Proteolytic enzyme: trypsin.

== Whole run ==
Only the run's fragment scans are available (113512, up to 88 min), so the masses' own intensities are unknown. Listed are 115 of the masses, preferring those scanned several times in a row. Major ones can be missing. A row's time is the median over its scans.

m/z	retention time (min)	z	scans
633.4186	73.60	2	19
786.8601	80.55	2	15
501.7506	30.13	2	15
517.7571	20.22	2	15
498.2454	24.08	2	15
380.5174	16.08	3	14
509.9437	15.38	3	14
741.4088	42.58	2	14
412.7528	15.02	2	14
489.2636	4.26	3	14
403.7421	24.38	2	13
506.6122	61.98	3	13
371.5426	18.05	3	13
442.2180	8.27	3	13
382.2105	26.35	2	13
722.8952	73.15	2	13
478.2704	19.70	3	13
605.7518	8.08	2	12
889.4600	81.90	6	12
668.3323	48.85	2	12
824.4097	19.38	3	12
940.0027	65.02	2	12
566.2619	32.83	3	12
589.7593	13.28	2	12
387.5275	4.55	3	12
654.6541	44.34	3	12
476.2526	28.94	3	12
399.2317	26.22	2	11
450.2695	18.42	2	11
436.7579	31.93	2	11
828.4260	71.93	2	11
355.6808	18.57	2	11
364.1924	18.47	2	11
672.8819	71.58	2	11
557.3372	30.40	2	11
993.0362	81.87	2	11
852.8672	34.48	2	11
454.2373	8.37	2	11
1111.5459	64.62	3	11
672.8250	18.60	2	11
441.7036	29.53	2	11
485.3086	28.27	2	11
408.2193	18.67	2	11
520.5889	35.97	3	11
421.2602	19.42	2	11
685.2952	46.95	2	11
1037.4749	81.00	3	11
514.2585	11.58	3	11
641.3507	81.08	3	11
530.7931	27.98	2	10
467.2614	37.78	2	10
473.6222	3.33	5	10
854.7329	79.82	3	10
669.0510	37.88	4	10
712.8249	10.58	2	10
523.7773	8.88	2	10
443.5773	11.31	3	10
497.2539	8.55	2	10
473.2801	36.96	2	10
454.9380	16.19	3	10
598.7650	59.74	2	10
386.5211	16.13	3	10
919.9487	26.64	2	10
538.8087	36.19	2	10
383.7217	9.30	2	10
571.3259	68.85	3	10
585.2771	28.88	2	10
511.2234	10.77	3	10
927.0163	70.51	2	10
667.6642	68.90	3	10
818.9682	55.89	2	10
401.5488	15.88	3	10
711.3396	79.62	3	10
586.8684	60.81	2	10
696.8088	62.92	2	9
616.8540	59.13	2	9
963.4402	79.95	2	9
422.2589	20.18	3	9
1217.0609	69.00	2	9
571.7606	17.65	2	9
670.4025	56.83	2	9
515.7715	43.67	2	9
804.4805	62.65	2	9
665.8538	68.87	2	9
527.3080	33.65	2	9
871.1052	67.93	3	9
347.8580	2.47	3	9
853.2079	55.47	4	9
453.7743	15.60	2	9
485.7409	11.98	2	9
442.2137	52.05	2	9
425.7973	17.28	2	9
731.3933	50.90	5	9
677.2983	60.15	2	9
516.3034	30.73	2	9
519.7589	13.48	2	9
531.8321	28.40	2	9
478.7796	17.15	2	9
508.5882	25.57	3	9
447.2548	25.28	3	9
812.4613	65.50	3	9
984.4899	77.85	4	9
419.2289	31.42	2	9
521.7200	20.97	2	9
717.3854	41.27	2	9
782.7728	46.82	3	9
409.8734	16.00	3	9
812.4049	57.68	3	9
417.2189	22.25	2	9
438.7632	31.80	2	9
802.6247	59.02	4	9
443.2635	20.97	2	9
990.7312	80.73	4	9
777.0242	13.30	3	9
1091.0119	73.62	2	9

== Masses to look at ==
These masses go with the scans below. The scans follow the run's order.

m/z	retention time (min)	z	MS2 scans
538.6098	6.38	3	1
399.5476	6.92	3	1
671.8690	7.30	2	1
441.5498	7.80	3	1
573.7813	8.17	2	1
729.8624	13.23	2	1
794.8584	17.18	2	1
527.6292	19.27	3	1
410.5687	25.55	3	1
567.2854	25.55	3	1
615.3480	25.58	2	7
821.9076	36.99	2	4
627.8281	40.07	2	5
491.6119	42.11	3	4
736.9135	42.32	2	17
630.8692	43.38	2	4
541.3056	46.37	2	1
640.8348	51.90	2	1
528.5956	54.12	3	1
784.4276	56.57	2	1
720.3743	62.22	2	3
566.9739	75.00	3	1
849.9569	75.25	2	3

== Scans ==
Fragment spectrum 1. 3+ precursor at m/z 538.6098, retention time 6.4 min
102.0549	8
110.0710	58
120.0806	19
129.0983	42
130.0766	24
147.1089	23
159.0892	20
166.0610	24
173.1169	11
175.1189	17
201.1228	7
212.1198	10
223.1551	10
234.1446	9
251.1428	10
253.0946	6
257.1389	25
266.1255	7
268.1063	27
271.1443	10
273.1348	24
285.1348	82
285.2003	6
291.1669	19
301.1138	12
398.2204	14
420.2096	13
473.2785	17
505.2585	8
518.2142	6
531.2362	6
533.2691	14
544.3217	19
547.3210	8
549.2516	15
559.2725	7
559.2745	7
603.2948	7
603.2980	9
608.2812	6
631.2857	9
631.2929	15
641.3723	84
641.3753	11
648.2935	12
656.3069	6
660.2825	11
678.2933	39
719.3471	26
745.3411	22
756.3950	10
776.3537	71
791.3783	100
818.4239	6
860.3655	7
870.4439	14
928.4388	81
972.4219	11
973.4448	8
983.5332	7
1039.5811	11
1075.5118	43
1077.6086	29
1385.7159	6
Candidate peptides:
#1 IDHAGHLNDPAAQVR - near certain
Labelled peaks: 641.3723 = y6, 110.0710 = H immonium, 544.3217 = y5, 175.1189 = y1, 473.2785 = y4, 631.2929 = b6, 870.4439 = y8, 756.3950 = y7, 603.2980 = a6, 973.4448 = b9, 983.5332 = y9, 201.1228 = a2, 266.1255 = internal HAG, 1385.7159 = y13

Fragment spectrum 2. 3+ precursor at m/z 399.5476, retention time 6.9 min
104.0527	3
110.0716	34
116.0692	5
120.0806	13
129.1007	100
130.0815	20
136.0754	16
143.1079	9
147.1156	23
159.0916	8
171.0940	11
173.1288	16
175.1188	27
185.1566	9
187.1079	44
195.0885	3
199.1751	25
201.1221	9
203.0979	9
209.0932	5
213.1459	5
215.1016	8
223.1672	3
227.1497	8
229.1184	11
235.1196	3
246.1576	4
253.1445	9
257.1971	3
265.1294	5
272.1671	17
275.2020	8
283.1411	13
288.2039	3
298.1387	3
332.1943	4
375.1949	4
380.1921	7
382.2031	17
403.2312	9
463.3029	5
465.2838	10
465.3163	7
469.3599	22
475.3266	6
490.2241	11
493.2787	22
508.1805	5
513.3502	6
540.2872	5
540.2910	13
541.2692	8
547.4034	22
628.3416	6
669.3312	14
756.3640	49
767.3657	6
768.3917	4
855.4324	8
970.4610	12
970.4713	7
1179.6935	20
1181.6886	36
Candidate peptides:
#1 LLDVSEHANAK - near certain
Labelled peaks: 129.1007 = y1-H2O, 756.3640 = y7, 110.0716 = H immonium, 147.1156 = y1, 669.3312 = y6, 970.4610 = y9, 403.2312 = y4, 201.1221 = y2-NH3, 855.4324 = y8, 540.2872 = y5, 332.1943 = y3

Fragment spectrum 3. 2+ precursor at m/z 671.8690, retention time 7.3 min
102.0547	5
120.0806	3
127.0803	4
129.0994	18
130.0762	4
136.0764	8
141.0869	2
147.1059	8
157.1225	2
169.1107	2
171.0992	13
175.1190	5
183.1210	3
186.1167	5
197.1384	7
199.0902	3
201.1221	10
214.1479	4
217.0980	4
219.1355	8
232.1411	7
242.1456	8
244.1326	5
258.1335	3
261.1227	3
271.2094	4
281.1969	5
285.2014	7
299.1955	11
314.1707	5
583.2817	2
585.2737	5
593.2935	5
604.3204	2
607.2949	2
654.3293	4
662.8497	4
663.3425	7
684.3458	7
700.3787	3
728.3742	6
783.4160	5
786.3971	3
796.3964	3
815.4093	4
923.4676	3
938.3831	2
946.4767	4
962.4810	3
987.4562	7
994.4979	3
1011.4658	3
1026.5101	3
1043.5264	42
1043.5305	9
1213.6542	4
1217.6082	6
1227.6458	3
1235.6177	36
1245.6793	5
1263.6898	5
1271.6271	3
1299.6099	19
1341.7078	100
Candidate peptides:
#1 KGIPYVVTHDGR via the M+1 peak - near certain
Labelled peaks: 1043.5264 = y9, 136.0764 = Y immonium, 232.1411 = y2, 684.3458 = y6, 783.4160 = y7, 175.1190 = y1, 585.2737 = y5, 281.1969 = b3-H2O, 946.4767 = y8, 271.2094 = a3, 1213.6542 = y11, 662.8497 = parent-NH3++, 1026.5101 = y9-NH3

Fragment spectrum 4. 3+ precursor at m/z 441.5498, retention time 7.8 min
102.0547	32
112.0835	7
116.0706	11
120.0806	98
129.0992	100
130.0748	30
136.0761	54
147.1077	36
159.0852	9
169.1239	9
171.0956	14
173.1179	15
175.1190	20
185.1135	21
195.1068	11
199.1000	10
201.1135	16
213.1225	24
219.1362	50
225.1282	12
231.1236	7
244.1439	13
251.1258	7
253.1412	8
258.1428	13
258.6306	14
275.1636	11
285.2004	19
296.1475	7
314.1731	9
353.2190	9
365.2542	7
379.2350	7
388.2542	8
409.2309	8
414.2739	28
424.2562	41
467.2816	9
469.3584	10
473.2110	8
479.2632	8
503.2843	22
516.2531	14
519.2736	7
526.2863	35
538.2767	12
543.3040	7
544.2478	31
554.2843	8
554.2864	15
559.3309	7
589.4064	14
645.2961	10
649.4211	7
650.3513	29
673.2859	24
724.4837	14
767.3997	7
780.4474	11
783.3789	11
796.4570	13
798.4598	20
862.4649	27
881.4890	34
Candidate peptides:
#1 GSRN(+0.98)GAEFDIQK - likely
Labelled peaks: 120.0806 = F immonium, 102.0547 = E immonium, 544.2478 = b6, 650.3513 = y5, 673.2859 = b7, 503.2843 = y4, 516.2531 = a6, 258.1428 = y2-NH3, 645.2961 = a7, 473.2110 = b5, 388.2542 = y3

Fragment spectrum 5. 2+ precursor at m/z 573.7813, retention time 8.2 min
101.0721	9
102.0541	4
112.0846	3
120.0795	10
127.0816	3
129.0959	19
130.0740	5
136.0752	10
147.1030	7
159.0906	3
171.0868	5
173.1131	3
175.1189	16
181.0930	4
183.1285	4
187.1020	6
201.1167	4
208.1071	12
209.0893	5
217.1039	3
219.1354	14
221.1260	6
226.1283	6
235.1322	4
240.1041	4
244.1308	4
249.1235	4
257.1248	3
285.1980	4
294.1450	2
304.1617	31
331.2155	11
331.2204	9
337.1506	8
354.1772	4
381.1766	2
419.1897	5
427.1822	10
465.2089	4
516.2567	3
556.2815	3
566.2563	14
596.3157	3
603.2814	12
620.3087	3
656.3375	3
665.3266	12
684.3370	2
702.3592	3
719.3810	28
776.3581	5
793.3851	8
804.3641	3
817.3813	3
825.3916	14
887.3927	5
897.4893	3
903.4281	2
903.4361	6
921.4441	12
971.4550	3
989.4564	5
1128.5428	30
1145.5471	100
Candidate peptides:
#1 QPQQVFDER - near certain
Labelled peaks: 304.1617 = y2, 175.1189 = y1, 825.3916 = b7-H2O, 566.2563 = y4, 921.4441 = y7, 208.1071 = b2-H2O, 665.3266 = y5, 120.0795 = F immonium, 101.0721 = a1, 793.3851 = y6, 337.1506 = b3-NH3, 419.1897 = y3, 776.3581 = y6-NH3, 209.0893 = b2-NH3, 102.0541 = E immonium, 354.1772 = b3, 465.2089 = b4-NH3, 903.4281 = y7-H2O

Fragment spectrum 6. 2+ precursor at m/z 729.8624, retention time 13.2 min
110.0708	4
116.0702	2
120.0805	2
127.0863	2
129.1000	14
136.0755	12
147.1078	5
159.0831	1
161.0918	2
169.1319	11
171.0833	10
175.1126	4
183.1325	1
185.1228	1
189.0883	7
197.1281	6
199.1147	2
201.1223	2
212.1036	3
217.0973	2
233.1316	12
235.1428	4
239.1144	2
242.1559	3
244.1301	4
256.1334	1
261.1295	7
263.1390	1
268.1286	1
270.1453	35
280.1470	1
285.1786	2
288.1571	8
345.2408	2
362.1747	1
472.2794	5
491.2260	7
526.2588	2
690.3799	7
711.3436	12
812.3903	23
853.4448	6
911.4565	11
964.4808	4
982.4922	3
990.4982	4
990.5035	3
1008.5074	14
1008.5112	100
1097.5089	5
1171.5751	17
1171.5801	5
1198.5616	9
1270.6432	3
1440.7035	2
Candidate peptides:
#1 STVYPVTGQTYSR - near certain
Labelled peaks: 1008.5112 = y9, 270.1453 = b3-H2O, 812.3903 = y7, 1171.5751 = y10, 711.3436 = y6, 136.0755 = Y immonium, 911.4565 = y8, 169.1319 = internal PV-CO, 288.1571 = b3, 189.0883 = b2, 197.1281 = internal PV, 990.4982 = y9-H2O, 235.1428 = internal VY-CO, 1270.6432 = y11, 201.1223 = internal TV, 526.2588 = y4, 161.0918 = a2, 263.1390 = internal VY

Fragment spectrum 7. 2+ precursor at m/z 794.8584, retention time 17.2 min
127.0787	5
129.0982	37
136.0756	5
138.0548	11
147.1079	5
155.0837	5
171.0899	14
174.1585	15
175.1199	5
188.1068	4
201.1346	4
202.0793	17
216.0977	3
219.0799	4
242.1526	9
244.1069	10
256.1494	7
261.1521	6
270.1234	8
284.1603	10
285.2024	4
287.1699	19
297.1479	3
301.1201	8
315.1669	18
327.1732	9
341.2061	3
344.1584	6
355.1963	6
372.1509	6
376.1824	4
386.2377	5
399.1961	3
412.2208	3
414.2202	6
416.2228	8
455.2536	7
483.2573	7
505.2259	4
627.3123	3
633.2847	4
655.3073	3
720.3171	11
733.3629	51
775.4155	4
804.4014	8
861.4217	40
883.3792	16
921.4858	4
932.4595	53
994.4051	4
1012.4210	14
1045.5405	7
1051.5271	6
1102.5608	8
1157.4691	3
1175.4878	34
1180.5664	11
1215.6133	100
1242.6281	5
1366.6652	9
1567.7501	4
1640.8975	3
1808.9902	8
Candidate peptides:
#1 SGGLVYEYSQEDNK - near certain
Labelled peaks: 1175.4878 = y9, 287.1699 = a4, 315.1669 = b4, 202.0793 = b3, 883.3792 = y7, 1012.4210 = y8, 720.3171 = y6, 136.0756 = Y immonium, 505.2259 = y4, 376.1824 = y3, 633.2847 = y5, 994.4051 = y8-H2O, 1157.4691 = y9-H2O

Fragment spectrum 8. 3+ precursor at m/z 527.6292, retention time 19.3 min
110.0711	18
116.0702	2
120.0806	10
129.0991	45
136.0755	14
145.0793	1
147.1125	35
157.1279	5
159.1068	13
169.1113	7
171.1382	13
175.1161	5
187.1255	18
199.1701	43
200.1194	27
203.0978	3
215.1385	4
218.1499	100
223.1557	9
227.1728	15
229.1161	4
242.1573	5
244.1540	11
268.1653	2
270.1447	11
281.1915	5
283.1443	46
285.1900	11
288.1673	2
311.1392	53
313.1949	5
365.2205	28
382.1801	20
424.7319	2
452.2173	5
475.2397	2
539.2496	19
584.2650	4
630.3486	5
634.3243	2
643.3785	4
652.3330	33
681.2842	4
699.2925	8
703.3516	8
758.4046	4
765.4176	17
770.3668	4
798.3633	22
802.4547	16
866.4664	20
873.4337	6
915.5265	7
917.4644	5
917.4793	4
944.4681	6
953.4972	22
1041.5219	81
Candidate peptides:
#1 LLAGAIPADDGKDVPK via the M+1 peak - very likely
Labelled peaks: 1041.5219 = y10, 147.1125 = y1, 227.1728 = b2, 944.4681 = y9, 873.4337 = y8, 758.4046 = y7, 643.3785 = y6

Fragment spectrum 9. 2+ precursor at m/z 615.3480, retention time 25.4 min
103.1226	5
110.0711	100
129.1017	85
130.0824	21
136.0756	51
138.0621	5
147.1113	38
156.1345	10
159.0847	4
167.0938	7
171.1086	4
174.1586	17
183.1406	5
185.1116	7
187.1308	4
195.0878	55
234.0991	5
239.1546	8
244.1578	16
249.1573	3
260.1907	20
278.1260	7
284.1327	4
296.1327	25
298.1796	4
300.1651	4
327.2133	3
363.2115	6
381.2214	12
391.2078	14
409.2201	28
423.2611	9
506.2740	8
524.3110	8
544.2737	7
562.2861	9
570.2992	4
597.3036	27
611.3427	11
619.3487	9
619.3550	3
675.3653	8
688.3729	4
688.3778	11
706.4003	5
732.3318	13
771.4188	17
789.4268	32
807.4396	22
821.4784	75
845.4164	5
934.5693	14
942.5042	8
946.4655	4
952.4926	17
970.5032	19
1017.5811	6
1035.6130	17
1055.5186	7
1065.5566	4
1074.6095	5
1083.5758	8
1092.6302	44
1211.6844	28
Candidate peptides:
#1 HGTIPLSTYLK - near certain
Labelled peaks: 110.0711 = H immonium, 129.1017 = y1-H2O, 821.4784 = y7, 195.0878 = b2, 136.0756 = Y immonium, 1092.6302 = y10, 147.1113 = y1, 789.4268 = b8-H2O, 409.2201 = b4, 296.1327 = b3, 807.4396 = b8, 970.5032 = b9, 952.4926 = b9-H2O, 1035.6130 = y9, 391.2078 = b4-H2O, 934.5693 = y8, 611.3427 = y5, 688.3778 = b7-H2O, 423.2611 = y3, 562.2861 = internal PLSTY, 506.2740 = b5, 942.5042 = a9, 524.3110 = y4, 1083.5758 = b10, 167.0938 = a2, 278.1260 = b3-H2O, 706.4003 = b7, 1074.6095 = y10-H2O, 619.3550 = b6

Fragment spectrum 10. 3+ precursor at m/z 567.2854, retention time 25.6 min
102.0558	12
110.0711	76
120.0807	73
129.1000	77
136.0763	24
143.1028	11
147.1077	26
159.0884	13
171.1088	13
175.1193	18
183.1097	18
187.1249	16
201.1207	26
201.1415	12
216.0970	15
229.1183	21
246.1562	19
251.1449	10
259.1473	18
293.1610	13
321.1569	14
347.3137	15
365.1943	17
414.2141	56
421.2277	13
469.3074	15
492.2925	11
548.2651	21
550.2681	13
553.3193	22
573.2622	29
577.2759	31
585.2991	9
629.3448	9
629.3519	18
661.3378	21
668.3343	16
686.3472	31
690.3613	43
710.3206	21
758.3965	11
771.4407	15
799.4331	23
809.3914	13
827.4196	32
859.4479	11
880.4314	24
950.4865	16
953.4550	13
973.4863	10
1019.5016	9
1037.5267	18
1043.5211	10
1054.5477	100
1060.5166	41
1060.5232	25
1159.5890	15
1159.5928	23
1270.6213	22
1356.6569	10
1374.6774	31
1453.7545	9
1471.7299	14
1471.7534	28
Candidate peptides:
#1 IDPSQVSNTEHAVFR - near certain
Labelled peaks: 110.0711 = H immonium, 120.0807 = F immonium, 1060.5166 = y9, 1374.6774 = y12, 201.1207 = a2, 1270.6213 = y11-NH3, 229.1183 = b2, 629.3519 = y5, 175.1193 = y1, 1159.5890 = y10, 1471.7299 = y13, 102.0558 = E immonium, 859.4479 = y7, 758.3965 = y6, 492.2925 = y4, 973.4863 = y8, 1356.6569 = y12-H2O

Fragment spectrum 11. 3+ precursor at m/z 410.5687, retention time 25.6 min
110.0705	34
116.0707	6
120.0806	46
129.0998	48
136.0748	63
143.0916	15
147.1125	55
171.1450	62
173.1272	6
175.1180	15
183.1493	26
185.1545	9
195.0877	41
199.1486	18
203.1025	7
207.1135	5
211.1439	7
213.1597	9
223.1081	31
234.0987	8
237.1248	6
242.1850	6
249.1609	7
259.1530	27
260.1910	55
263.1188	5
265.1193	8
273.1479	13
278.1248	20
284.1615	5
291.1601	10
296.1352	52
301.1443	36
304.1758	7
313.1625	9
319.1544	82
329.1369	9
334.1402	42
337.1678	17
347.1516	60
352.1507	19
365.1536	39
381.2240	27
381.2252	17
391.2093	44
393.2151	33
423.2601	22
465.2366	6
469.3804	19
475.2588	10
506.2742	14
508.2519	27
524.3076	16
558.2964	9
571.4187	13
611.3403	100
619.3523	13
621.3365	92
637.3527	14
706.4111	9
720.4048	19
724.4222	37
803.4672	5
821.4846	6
The same neutral mass as scan 9, in a different charge state and at about the same time. Recurring here: scan 9's b3, b5, b6, y1, y3, y4, y5 and y7.
Candidate peptides:
#1 HGTIPLSTYLK - near certain
Labelled peaks: 611.3403 = y5, 136.0748 = Y immonium, 147.1125 = y1, 296.1352 = b3, 391.2093 = b4-H2O, 334.1402 = internal STY-H2O, 195.0877 = b2, 724.4222 = y6, 110.0705 = H immonium, 423.2601 = y3, 278.1248 = b3-H2O, 352.1507 = internal STY, 524.3076 = y4, 506.2742 = b5, 619.3523 = b6, 706.4111 = y6-H2O, 465.2366 = internal LSTY, 821.4846 = y7, 242.1850 = y2-H2O, 803.4672 = y7-H2O

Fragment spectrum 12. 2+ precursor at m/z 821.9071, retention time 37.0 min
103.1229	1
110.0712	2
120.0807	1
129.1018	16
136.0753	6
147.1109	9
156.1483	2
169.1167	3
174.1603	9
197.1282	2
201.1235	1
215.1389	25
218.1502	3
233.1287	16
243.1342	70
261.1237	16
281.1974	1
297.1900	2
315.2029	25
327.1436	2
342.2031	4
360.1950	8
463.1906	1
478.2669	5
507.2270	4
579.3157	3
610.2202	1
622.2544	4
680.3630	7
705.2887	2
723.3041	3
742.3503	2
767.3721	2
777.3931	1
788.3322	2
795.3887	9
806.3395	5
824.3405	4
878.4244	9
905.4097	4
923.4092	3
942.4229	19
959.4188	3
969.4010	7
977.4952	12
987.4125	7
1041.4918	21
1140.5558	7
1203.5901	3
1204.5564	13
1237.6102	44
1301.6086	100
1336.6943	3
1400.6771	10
Candidate peptides:
#1 LEVPYVM(+15.99)DTTYPAK - near certain
Labelled peaks: 1301.6086 = y11, 243.1342 = b2, 1237.6102 = y11-CH4SO, 315.2029 = y3, 215.1389 = a2, 1041.4918 = y9, 942.4229 = y8, 129.1018 = y1-H2O, 233.1287 = internal PY-CO, 261.1237 = internal PY, 1204.5564 = y10, 977.4952 = y9-CH4SO, 1400.6771 = y12, 878.4244 = y8-CH4SO, 795.3887 = y7, 147.1109 = y1, 360.1950 = internal VPY, 680.3630 = y6, 1140.5558 = y10-CH4SO, 136.0753 = Y immonium, 478.2669 = y4, 622.2544 = internal PYVM(+15.99)D, 507.2270 = internal PYVM(+15.99), 342.2031 = b3, 723.3041 = internal PYVM(+15.99)DT, 579.3157 = y5, 218.1502 = y2, 197.1282 = internal VP, 297.1900 = y3-H2O, 201.1235 = y2-NH3

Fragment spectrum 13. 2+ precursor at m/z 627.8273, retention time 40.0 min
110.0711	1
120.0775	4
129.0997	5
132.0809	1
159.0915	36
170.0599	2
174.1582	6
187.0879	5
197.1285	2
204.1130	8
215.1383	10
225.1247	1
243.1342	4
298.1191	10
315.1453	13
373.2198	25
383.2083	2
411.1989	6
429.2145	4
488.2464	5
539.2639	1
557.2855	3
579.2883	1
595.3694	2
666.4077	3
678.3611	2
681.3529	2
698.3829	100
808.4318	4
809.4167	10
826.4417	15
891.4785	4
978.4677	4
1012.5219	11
Candidate peptides:
#1 ELWQPIDPTR - near certain
Labelled peaks: 698.3829 = y6, 159.0915 = W immonium, 373.2198 = y3, 826.4417 = y7, 315.1453 = internal WQ, 1012.5219 = y8, 215.1383 = a2, 809.4167 = y7-NH3, 411.1989 = b3-H2O, 488.2464 = y4, 243.1342 = b2, 808.4318 = y7-H2O, 429.2145 = b3, 681.3529 = y6-NH3, 225.1247 = b2-H2O, 539.2639 = b4-H2O

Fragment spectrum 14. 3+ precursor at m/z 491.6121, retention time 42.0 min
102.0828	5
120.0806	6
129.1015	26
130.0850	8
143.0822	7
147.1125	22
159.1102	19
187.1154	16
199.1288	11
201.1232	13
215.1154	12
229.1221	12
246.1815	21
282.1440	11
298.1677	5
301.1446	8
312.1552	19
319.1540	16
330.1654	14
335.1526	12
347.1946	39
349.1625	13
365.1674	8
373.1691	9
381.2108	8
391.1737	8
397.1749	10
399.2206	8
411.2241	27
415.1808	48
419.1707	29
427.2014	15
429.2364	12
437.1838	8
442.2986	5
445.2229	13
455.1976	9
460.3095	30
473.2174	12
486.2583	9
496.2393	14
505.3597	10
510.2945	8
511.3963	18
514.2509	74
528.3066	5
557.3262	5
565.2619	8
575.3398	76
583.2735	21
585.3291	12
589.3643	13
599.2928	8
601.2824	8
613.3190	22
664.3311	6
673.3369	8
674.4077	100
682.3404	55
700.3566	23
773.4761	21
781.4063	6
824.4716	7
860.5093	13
Candidate peptides:
#1 VPTTDVSVVDLTVK - near certain
Labelled peaks: 674.4077 = y6, 575.3398 = y5, 514.2509 = b5, 682.3404 = b7-H2O, 415.1808 = internal PTTD, 460.3095 = y4, 129.1015 = y1-H2O, 700.3566 = b7, 613.3190 = b6, 147.1125 = y1, 773.4761 = y7, 246.1815 = y2, 312.1552 = internal DLT-H2O, 496.2393 = b5-H2O, 330.1654 = internal DLT, 860.5093 = y8, 201.1232 = internal TV, 429.2364 = internal VDLT, 486.2583 = a5, 399.2206 = b4, 601.2824 = internal PTTDVS, 130.0850 = y1-NH3, 381.2108 = b4-H2O, 781.4063 = b8-H2O, 442.2986 = y4-H2O, 557.3262 = y5-H2O

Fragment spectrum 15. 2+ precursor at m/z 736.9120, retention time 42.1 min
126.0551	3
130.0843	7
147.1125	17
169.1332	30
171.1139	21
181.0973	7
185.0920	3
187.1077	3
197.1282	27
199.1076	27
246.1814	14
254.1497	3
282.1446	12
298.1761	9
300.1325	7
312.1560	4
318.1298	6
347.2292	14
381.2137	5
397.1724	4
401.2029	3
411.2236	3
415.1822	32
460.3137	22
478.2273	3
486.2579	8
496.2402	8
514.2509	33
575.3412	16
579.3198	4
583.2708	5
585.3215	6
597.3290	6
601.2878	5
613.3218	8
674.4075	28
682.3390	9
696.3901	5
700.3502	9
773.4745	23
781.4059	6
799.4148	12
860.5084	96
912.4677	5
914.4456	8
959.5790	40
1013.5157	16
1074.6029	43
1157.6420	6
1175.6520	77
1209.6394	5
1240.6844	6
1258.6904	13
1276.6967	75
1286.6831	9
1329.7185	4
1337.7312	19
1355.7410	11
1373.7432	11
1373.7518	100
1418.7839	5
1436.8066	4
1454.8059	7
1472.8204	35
The same neutral mass as scan 14, in a different charge state and at about the same time. Shared peaks include that scan's b7, y1, y2, y4, y5, y6, y7 and y8.
Candidate peptides:
#1 VPTTDVSVVDLTVK - near certain
Labelled peaks: 1373.7518 = y13, 860.5084 = y8, 1175.6520 = y11, 1276.6967 = y12, 1074.6029 = y10, 959.5790 = y9, 1472.8204 = parent, 514.2509 = b5, 415.1822 = internal PTTD, 169.1332 = a2, 674.4075 = y6, 199.1076 = internal PT, 197.1282 = b2, 773.4745 = y7, 460.3137 = y4, 171.1139 = internal PT-CO, 147.1125 = y1, 575.3412 = y5, 1013.5157 = b10, 347.2292 = y3, 246.1814 = y2, 1258.6904 = y12-H2O, 799.4148 = b8, 1355.7410 = y13-H2O, 298.1761 = b3, 682.3390 = b7-H2O, 700.3502 = b7, 486.2579 = a5, 613.3218 = b6, 496.2402 = b5-H2O, 181.0973 = internal PT-H2O, 130.0843 = y1-NH3, 781.4059 = b8-H2O, 1157.6420 = y11-H2O, 585.3215 = a6, 318.1298 = internal TTD, 381.2137 = b4-H2O, 1209.6394 = b12-H2O, 579.3198 = y11-H2O++, 401.2029 = internal DVSV, 187.1077 = internal VS

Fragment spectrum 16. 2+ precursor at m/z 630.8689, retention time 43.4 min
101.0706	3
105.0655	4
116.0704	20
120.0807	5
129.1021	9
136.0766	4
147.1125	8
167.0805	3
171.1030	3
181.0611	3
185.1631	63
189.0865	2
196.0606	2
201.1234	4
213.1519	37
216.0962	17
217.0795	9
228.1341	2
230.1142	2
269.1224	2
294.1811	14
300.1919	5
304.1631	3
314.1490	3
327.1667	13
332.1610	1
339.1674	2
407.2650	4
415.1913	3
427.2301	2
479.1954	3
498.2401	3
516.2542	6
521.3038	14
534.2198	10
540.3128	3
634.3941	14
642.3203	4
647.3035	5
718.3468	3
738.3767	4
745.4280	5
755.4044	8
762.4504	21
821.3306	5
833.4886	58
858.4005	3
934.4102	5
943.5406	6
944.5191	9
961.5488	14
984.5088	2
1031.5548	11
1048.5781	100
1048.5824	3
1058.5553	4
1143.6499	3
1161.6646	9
Candidate peptides:
#1 VLSQAQLNIFK - near certain
Labelled peaks: 1048.5781 = y9, 185.1631 = a2, 833.4886 = y7, 762.4504 = y6, 216.0962 = internal SQ, 961.5488 = y8, 521.3038 = y4, 294.1811 = y2, 634.3941 = y5, 1031.5548 = y9-NH3, 944.5191 = y8-NH3, 129.1021 = y1-H2O, 1161.6646 = y10, 147.1125 = y1, 745.4280 = y6-NH3, 120.0807 = F immonium, 300.1919 = b3, 407.2650 = y3, 201.1234 = internal LS, 101.0706 = Q immonium, 415.1913 = internal SQAQ, 1143.6499 = y10-H2O, 427.2301 = internal AQLN, 228.1341 = internal LN

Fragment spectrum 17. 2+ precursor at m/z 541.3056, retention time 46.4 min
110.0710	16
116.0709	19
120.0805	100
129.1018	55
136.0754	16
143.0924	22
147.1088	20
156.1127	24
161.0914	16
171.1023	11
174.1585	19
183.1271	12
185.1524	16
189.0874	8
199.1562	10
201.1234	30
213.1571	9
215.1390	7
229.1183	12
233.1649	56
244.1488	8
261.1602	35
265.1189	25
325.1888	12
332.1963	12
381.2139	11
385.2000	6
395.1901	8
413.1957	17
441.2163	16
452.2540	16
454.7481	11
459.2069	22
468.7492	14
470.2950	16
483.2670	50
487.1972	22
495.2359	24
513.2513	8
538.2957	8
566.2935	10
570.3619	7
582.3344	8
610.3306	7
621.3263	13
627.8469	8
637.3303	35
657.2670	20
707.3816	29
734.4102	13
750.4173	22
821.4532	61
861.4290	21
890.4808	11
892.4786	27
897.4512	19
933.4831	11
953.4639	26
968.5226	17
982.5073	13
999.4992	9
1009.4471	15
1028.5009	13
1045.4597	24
Candidate peptides:
#1 IFAIANAFSK - near certain
Labelled peaks: 120.0805 = F immonium, 821.4532 = y8, 233.1649 = a2, 129.1018 = y1-H2O, 637.3303 = y6, 261.1602 = b2, 750.4173 = y7, 968.5226 = y9, 452.2540 = y4, 332.1963 = b3, 381.2139 = y3, 566.2935 = y5

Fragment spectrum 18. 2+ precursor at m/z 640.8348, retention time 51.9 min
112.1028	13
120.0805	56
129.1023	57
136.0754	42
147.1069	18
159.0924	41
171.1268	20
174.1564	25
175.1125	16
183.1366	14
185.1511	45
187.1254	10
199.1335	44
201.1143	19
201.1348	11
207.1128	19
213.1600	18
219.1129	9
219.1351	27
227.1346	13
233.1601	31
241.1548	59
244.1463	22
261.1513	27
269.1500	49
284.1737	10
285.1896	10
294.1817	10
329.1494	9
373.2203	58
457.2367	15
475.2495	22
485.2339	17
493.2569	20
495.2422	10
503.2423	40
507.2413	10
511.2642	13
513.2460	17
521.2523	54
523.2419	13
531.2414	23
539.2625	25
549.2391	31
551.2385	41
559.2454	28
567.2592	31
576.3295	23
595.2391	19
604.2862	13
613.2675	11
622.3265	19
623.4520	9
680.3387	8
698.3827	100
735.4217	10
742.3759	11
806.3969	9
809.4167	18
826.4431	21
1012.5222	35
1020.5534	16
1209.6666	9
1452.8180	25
Against scan 13, this peptide measures about 26.01 Da heavier. The peaks in common include that scan's y3, y6, y7 and y8. Shifted by that mass: scan 13's b2 to 269.1500.
Candidate peptides:
#1 (+26.02)-ELWQPIDPTR - likely
Labelled peaks: 698.3827 = y6, 241.1548 = a2, 373.2203 = y3, 269.1500 = b2, 159.0924 = W immonium, 1012.5222 = y8, 826.4431 = y7, 809.4167 = y7-NH3, 680.3387 = b5

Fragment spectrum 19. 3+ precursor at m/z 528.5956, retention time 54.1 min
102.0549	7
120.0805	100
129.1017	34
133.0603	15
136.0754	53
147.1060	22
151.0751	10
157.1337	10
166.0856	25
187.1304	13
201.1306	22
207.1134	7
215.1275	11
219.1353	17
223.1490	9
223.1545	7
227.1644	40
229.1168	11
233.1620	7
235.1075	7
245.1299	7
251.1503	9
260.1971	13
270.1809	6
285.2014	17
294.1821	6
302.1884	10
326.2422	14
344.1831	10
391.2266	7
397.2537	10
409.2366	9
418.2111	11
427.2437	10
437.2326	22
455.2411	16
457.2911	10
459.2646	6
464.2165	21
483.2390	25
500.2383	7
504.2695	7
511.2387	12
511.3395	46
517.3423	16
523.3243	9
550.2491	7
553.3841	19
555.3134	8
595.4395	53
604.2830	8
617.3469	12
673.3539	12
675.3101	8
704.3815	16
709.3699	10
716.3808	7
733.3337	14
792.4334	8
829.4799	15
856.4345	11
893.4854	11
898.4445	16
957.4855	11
Candidate peptides:
#1 HLFGYDFSIEDLK - very likely
Labelled peaks: 120.0805 = F immonium, 136.0754 = Y immonium, 129.1017 = y1-H2O, 437.2326 = b4-H2O, 455.2411 = b4, 704.3815 = y6, 733.3337 = b6, 260.1971 = y2, 617.3469 = y5, 344.1831 = y6-NH3++, 427.2437 = a4, 251.1503 = b2, 102.0549 = E immonium, 504.2695 = y4, 223.1545 = a2

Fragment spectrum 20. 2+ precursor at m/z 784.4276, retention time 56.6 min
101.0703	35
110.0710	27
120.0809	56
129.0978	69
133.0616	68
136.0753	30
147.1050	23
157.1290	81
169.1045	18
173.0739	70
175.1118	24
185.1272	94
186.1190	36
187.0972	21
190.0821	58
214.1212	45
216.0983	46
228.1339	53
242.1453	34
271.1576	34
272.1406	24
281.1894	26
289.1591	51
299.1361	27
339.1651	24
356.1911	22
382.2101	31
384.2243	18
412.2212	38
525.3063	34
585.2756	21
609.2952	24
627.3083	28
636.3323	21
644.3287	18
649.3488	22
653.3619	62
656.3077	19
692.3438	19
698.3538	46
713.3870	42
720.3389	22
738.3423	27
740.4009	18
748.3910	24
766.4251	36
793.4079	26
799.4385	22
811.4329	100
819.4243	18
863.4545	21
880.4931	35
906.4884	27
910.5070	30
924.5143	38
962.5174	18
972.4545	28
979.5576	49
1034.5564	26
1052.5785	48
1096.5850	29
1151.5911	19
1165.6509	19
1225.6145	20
Candidate peptides:
#1 ALSQPSNLLQLNVGN - near certain
Labelled peaks: 811.4329 = b8, 185.1272 = b2, 133.0616 = y1, 653.3619 = internal PSNLLQ, 190.0821 = y2, 1052.5785 = b10, 698.3538 = b7, 412.2212 = internal PSNL, 924.5143 = b9, 101.0703 = Q immonium, 525.3063 = internal PSNLL, 382.2101 = b4-H2O, 627.3083 = y6-NH3, 299.1361 = internal PSN, 906.4884 = b9-H2O, 793.4079 = b8-H2O, 1034.5564 = b10-H2O, 356.1911 = internal QLN, 1151.5911 = y11-NH3, 1165.6509 = b11, 740.4009 = y7-NH3, 384.2243 = internal LNVG, 644.3287 = y6

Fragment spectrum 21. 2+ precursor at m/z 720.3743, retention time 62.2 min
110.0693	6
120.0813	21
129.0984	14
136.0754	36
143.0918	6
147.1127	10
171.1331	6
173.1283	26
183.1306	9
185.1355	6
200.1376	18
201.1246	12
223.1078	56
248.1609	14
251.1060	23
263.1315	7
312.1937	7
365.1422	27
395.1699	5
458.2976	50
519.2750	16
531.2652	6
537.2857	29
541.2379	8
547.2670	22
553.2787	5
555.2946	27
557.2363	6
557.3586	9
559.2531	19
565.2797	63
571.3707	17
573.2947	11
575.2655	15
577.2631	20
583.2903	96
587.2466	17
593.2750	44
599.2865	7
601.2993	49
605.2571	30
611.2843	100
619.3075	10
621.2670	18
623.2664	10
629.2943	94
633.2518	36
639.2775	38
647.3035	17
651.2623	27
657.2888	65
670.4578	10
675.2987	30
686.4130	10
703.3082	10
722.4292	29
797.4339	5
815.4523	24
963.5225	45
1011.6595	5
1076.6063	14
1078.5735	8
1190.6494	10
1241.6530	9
Candidate peptides:
#1 SYNLFEDLPLTK - very likely
Labelled peaks: 223.1078 = a2, 458.2976 = y4, 136.0754 = Y immonium, 365.1422 = b3, 815.4523 = y7, 251.1060 = b2, 120.0813 = F immonium, 571.3707 = y5, 248.1609 = y2, 686.4130 = y6, 147.1127 = y1, 797.4339 = y7-H2O

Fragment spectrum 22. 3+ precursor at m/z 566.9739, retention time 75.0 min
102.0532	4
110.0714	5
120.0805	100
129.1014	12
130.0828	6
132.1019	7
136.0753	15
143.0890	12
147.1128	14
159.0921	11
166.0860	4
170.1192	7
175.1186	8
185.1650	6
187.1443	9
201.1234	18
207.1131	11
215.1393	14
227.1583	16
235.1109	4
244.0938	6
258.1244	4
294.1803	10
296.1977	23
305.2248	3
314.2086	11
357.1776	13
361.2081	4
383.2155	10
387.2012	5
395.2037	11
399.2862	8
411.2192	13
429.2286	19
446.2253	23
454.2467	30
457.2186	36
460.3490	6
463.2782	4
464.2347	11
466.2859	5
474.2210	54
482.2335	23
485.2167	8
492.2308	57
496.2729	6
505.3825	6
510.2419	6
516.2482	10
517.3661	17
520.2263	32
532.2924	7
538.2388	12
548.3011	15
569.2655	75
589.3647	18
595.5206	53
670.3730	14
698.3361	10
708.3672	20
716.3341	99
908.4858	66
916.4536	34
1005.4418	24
Candidate peptides:
#1 LTVLQDISIFSSYGR - near certain
Labelled peaks: 120.0805 = F immonium, 716.3341 = y6, 569.2655 = y5, 916.4536 = y8, 482.2335 = y4, 296.1977 = b3-H2O, 136.0753 = Y immonium, 670.3730 = b6, 215.1393 = b2, 357.1776 = internal LQD, 395.2037 = y3, 314.2086 = b3, 698.3361 = y6-H2O, 187.1443 = a2, 175.1186 = y1

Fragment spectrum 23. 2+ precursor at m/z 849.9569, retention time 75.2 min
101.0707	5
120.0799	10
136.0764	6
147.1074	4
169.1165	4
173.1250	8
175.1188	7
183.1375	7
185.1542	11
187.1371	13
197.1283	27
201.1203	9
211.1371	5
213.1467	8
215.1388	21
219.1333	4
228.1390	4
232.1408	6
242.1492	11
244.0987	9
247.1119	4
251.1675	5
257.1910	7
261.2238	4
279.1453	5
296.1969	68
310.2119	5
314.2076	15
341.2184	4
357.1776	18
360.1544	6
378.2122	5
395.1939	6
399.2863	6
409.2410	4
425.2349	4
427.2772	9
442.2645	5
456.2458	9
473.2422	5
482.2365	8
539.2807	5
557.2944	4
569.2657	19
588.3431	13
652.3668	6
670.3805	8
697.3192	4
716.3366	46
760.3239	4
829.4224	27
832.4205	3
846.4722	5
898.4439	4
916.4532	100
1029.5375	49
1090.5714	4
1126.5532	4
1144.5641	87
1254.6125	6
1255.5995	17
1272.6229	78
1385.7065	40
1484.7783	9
The same neutral mass as scan 22, in a different charge state and at about the same time. The peaks in common include scan 22's b2, b3, b6, y1, y4, y5, y6 and y8.
Candidate peptides:
#1 LTVLQDISIFSSYGR - near certain
Labelled peaks: 916.4532 = y8, 1144.5641 = y10, 1272.6229 = y11, 296.1969 = b3-H2O, 1029.5375 = y9, 716.3366 = y6, 1385.7065 = y12, 829.4224 = y7, 197.1283 = b2-H2O, 215.1388 = b2, 569.2657 = y5, 357.1776 = internal LQD, 1255.5995 = y11-NH3, 314.2076 = b3, 242.1492 = internal LQ, 120.0799 = F immonium, 1484.7783 = y13, 456.2458 = internal VLQD, 482.2365 = y4, 670.3805 = b6, 175.1188 = y1, 136.0764 = Y immonium, 652.3668 = b6-H2O, 1254.6125 = y11-H2O, 232.1408 = y2, 101.0707 = Q immonium, 442.2645 = internal TVLQ, 1126.5532 = y10-H2O, 341.2184 = internal VLQ, 898.4439 = y8-H2O

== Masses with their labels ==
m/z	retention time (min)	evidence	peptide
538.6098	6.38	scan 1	IDHAGHLNDPAAQVR
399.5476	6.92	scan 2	LLDVSEHANAK
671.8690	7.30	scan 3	KGIPYVVTHDGR via the M+1 peak
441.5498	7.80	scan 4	GSRN(+0.98)GAEFDIQK (uncertain)
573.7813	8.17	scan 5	QPQQVFDER
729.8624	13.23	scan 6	STVYPVTGQTYSR
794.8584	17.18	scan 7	SGGLVYEYSQEDNK
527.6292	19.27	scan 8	LLAGAIPADDGKDVPK via the M+1 peak
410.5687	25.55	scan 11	HGTIPLSTYLK
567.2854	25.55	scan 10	IDPSQVSNTEHAVFR
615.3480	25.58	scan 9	HGTIPLSTYLK
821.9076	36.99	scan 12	LEVPYVM(+15.99)DTTYPAK
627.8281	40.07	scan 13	ELWQPIDPTR
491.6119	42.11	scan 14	VPTTDVSVVDLTVK
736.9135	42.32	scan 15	VPTTDVSVVDLTVK
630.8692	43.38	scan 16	VLSQAQLNIFK
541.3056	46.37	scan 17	IFAIANAFSK
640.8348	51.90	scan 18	(+26.02)-ELWQPIDPTR (uncertain)
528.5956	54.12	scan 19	HLFGYDFSIEDLK
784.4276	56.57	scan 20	ALSQPSNLLQLNVGN
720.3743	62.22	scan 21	SYNLFEDLPLTK
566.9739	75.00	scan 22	LTVLQDISIFSSYGR
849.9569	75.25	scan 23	LTVLQDISIFSSYGR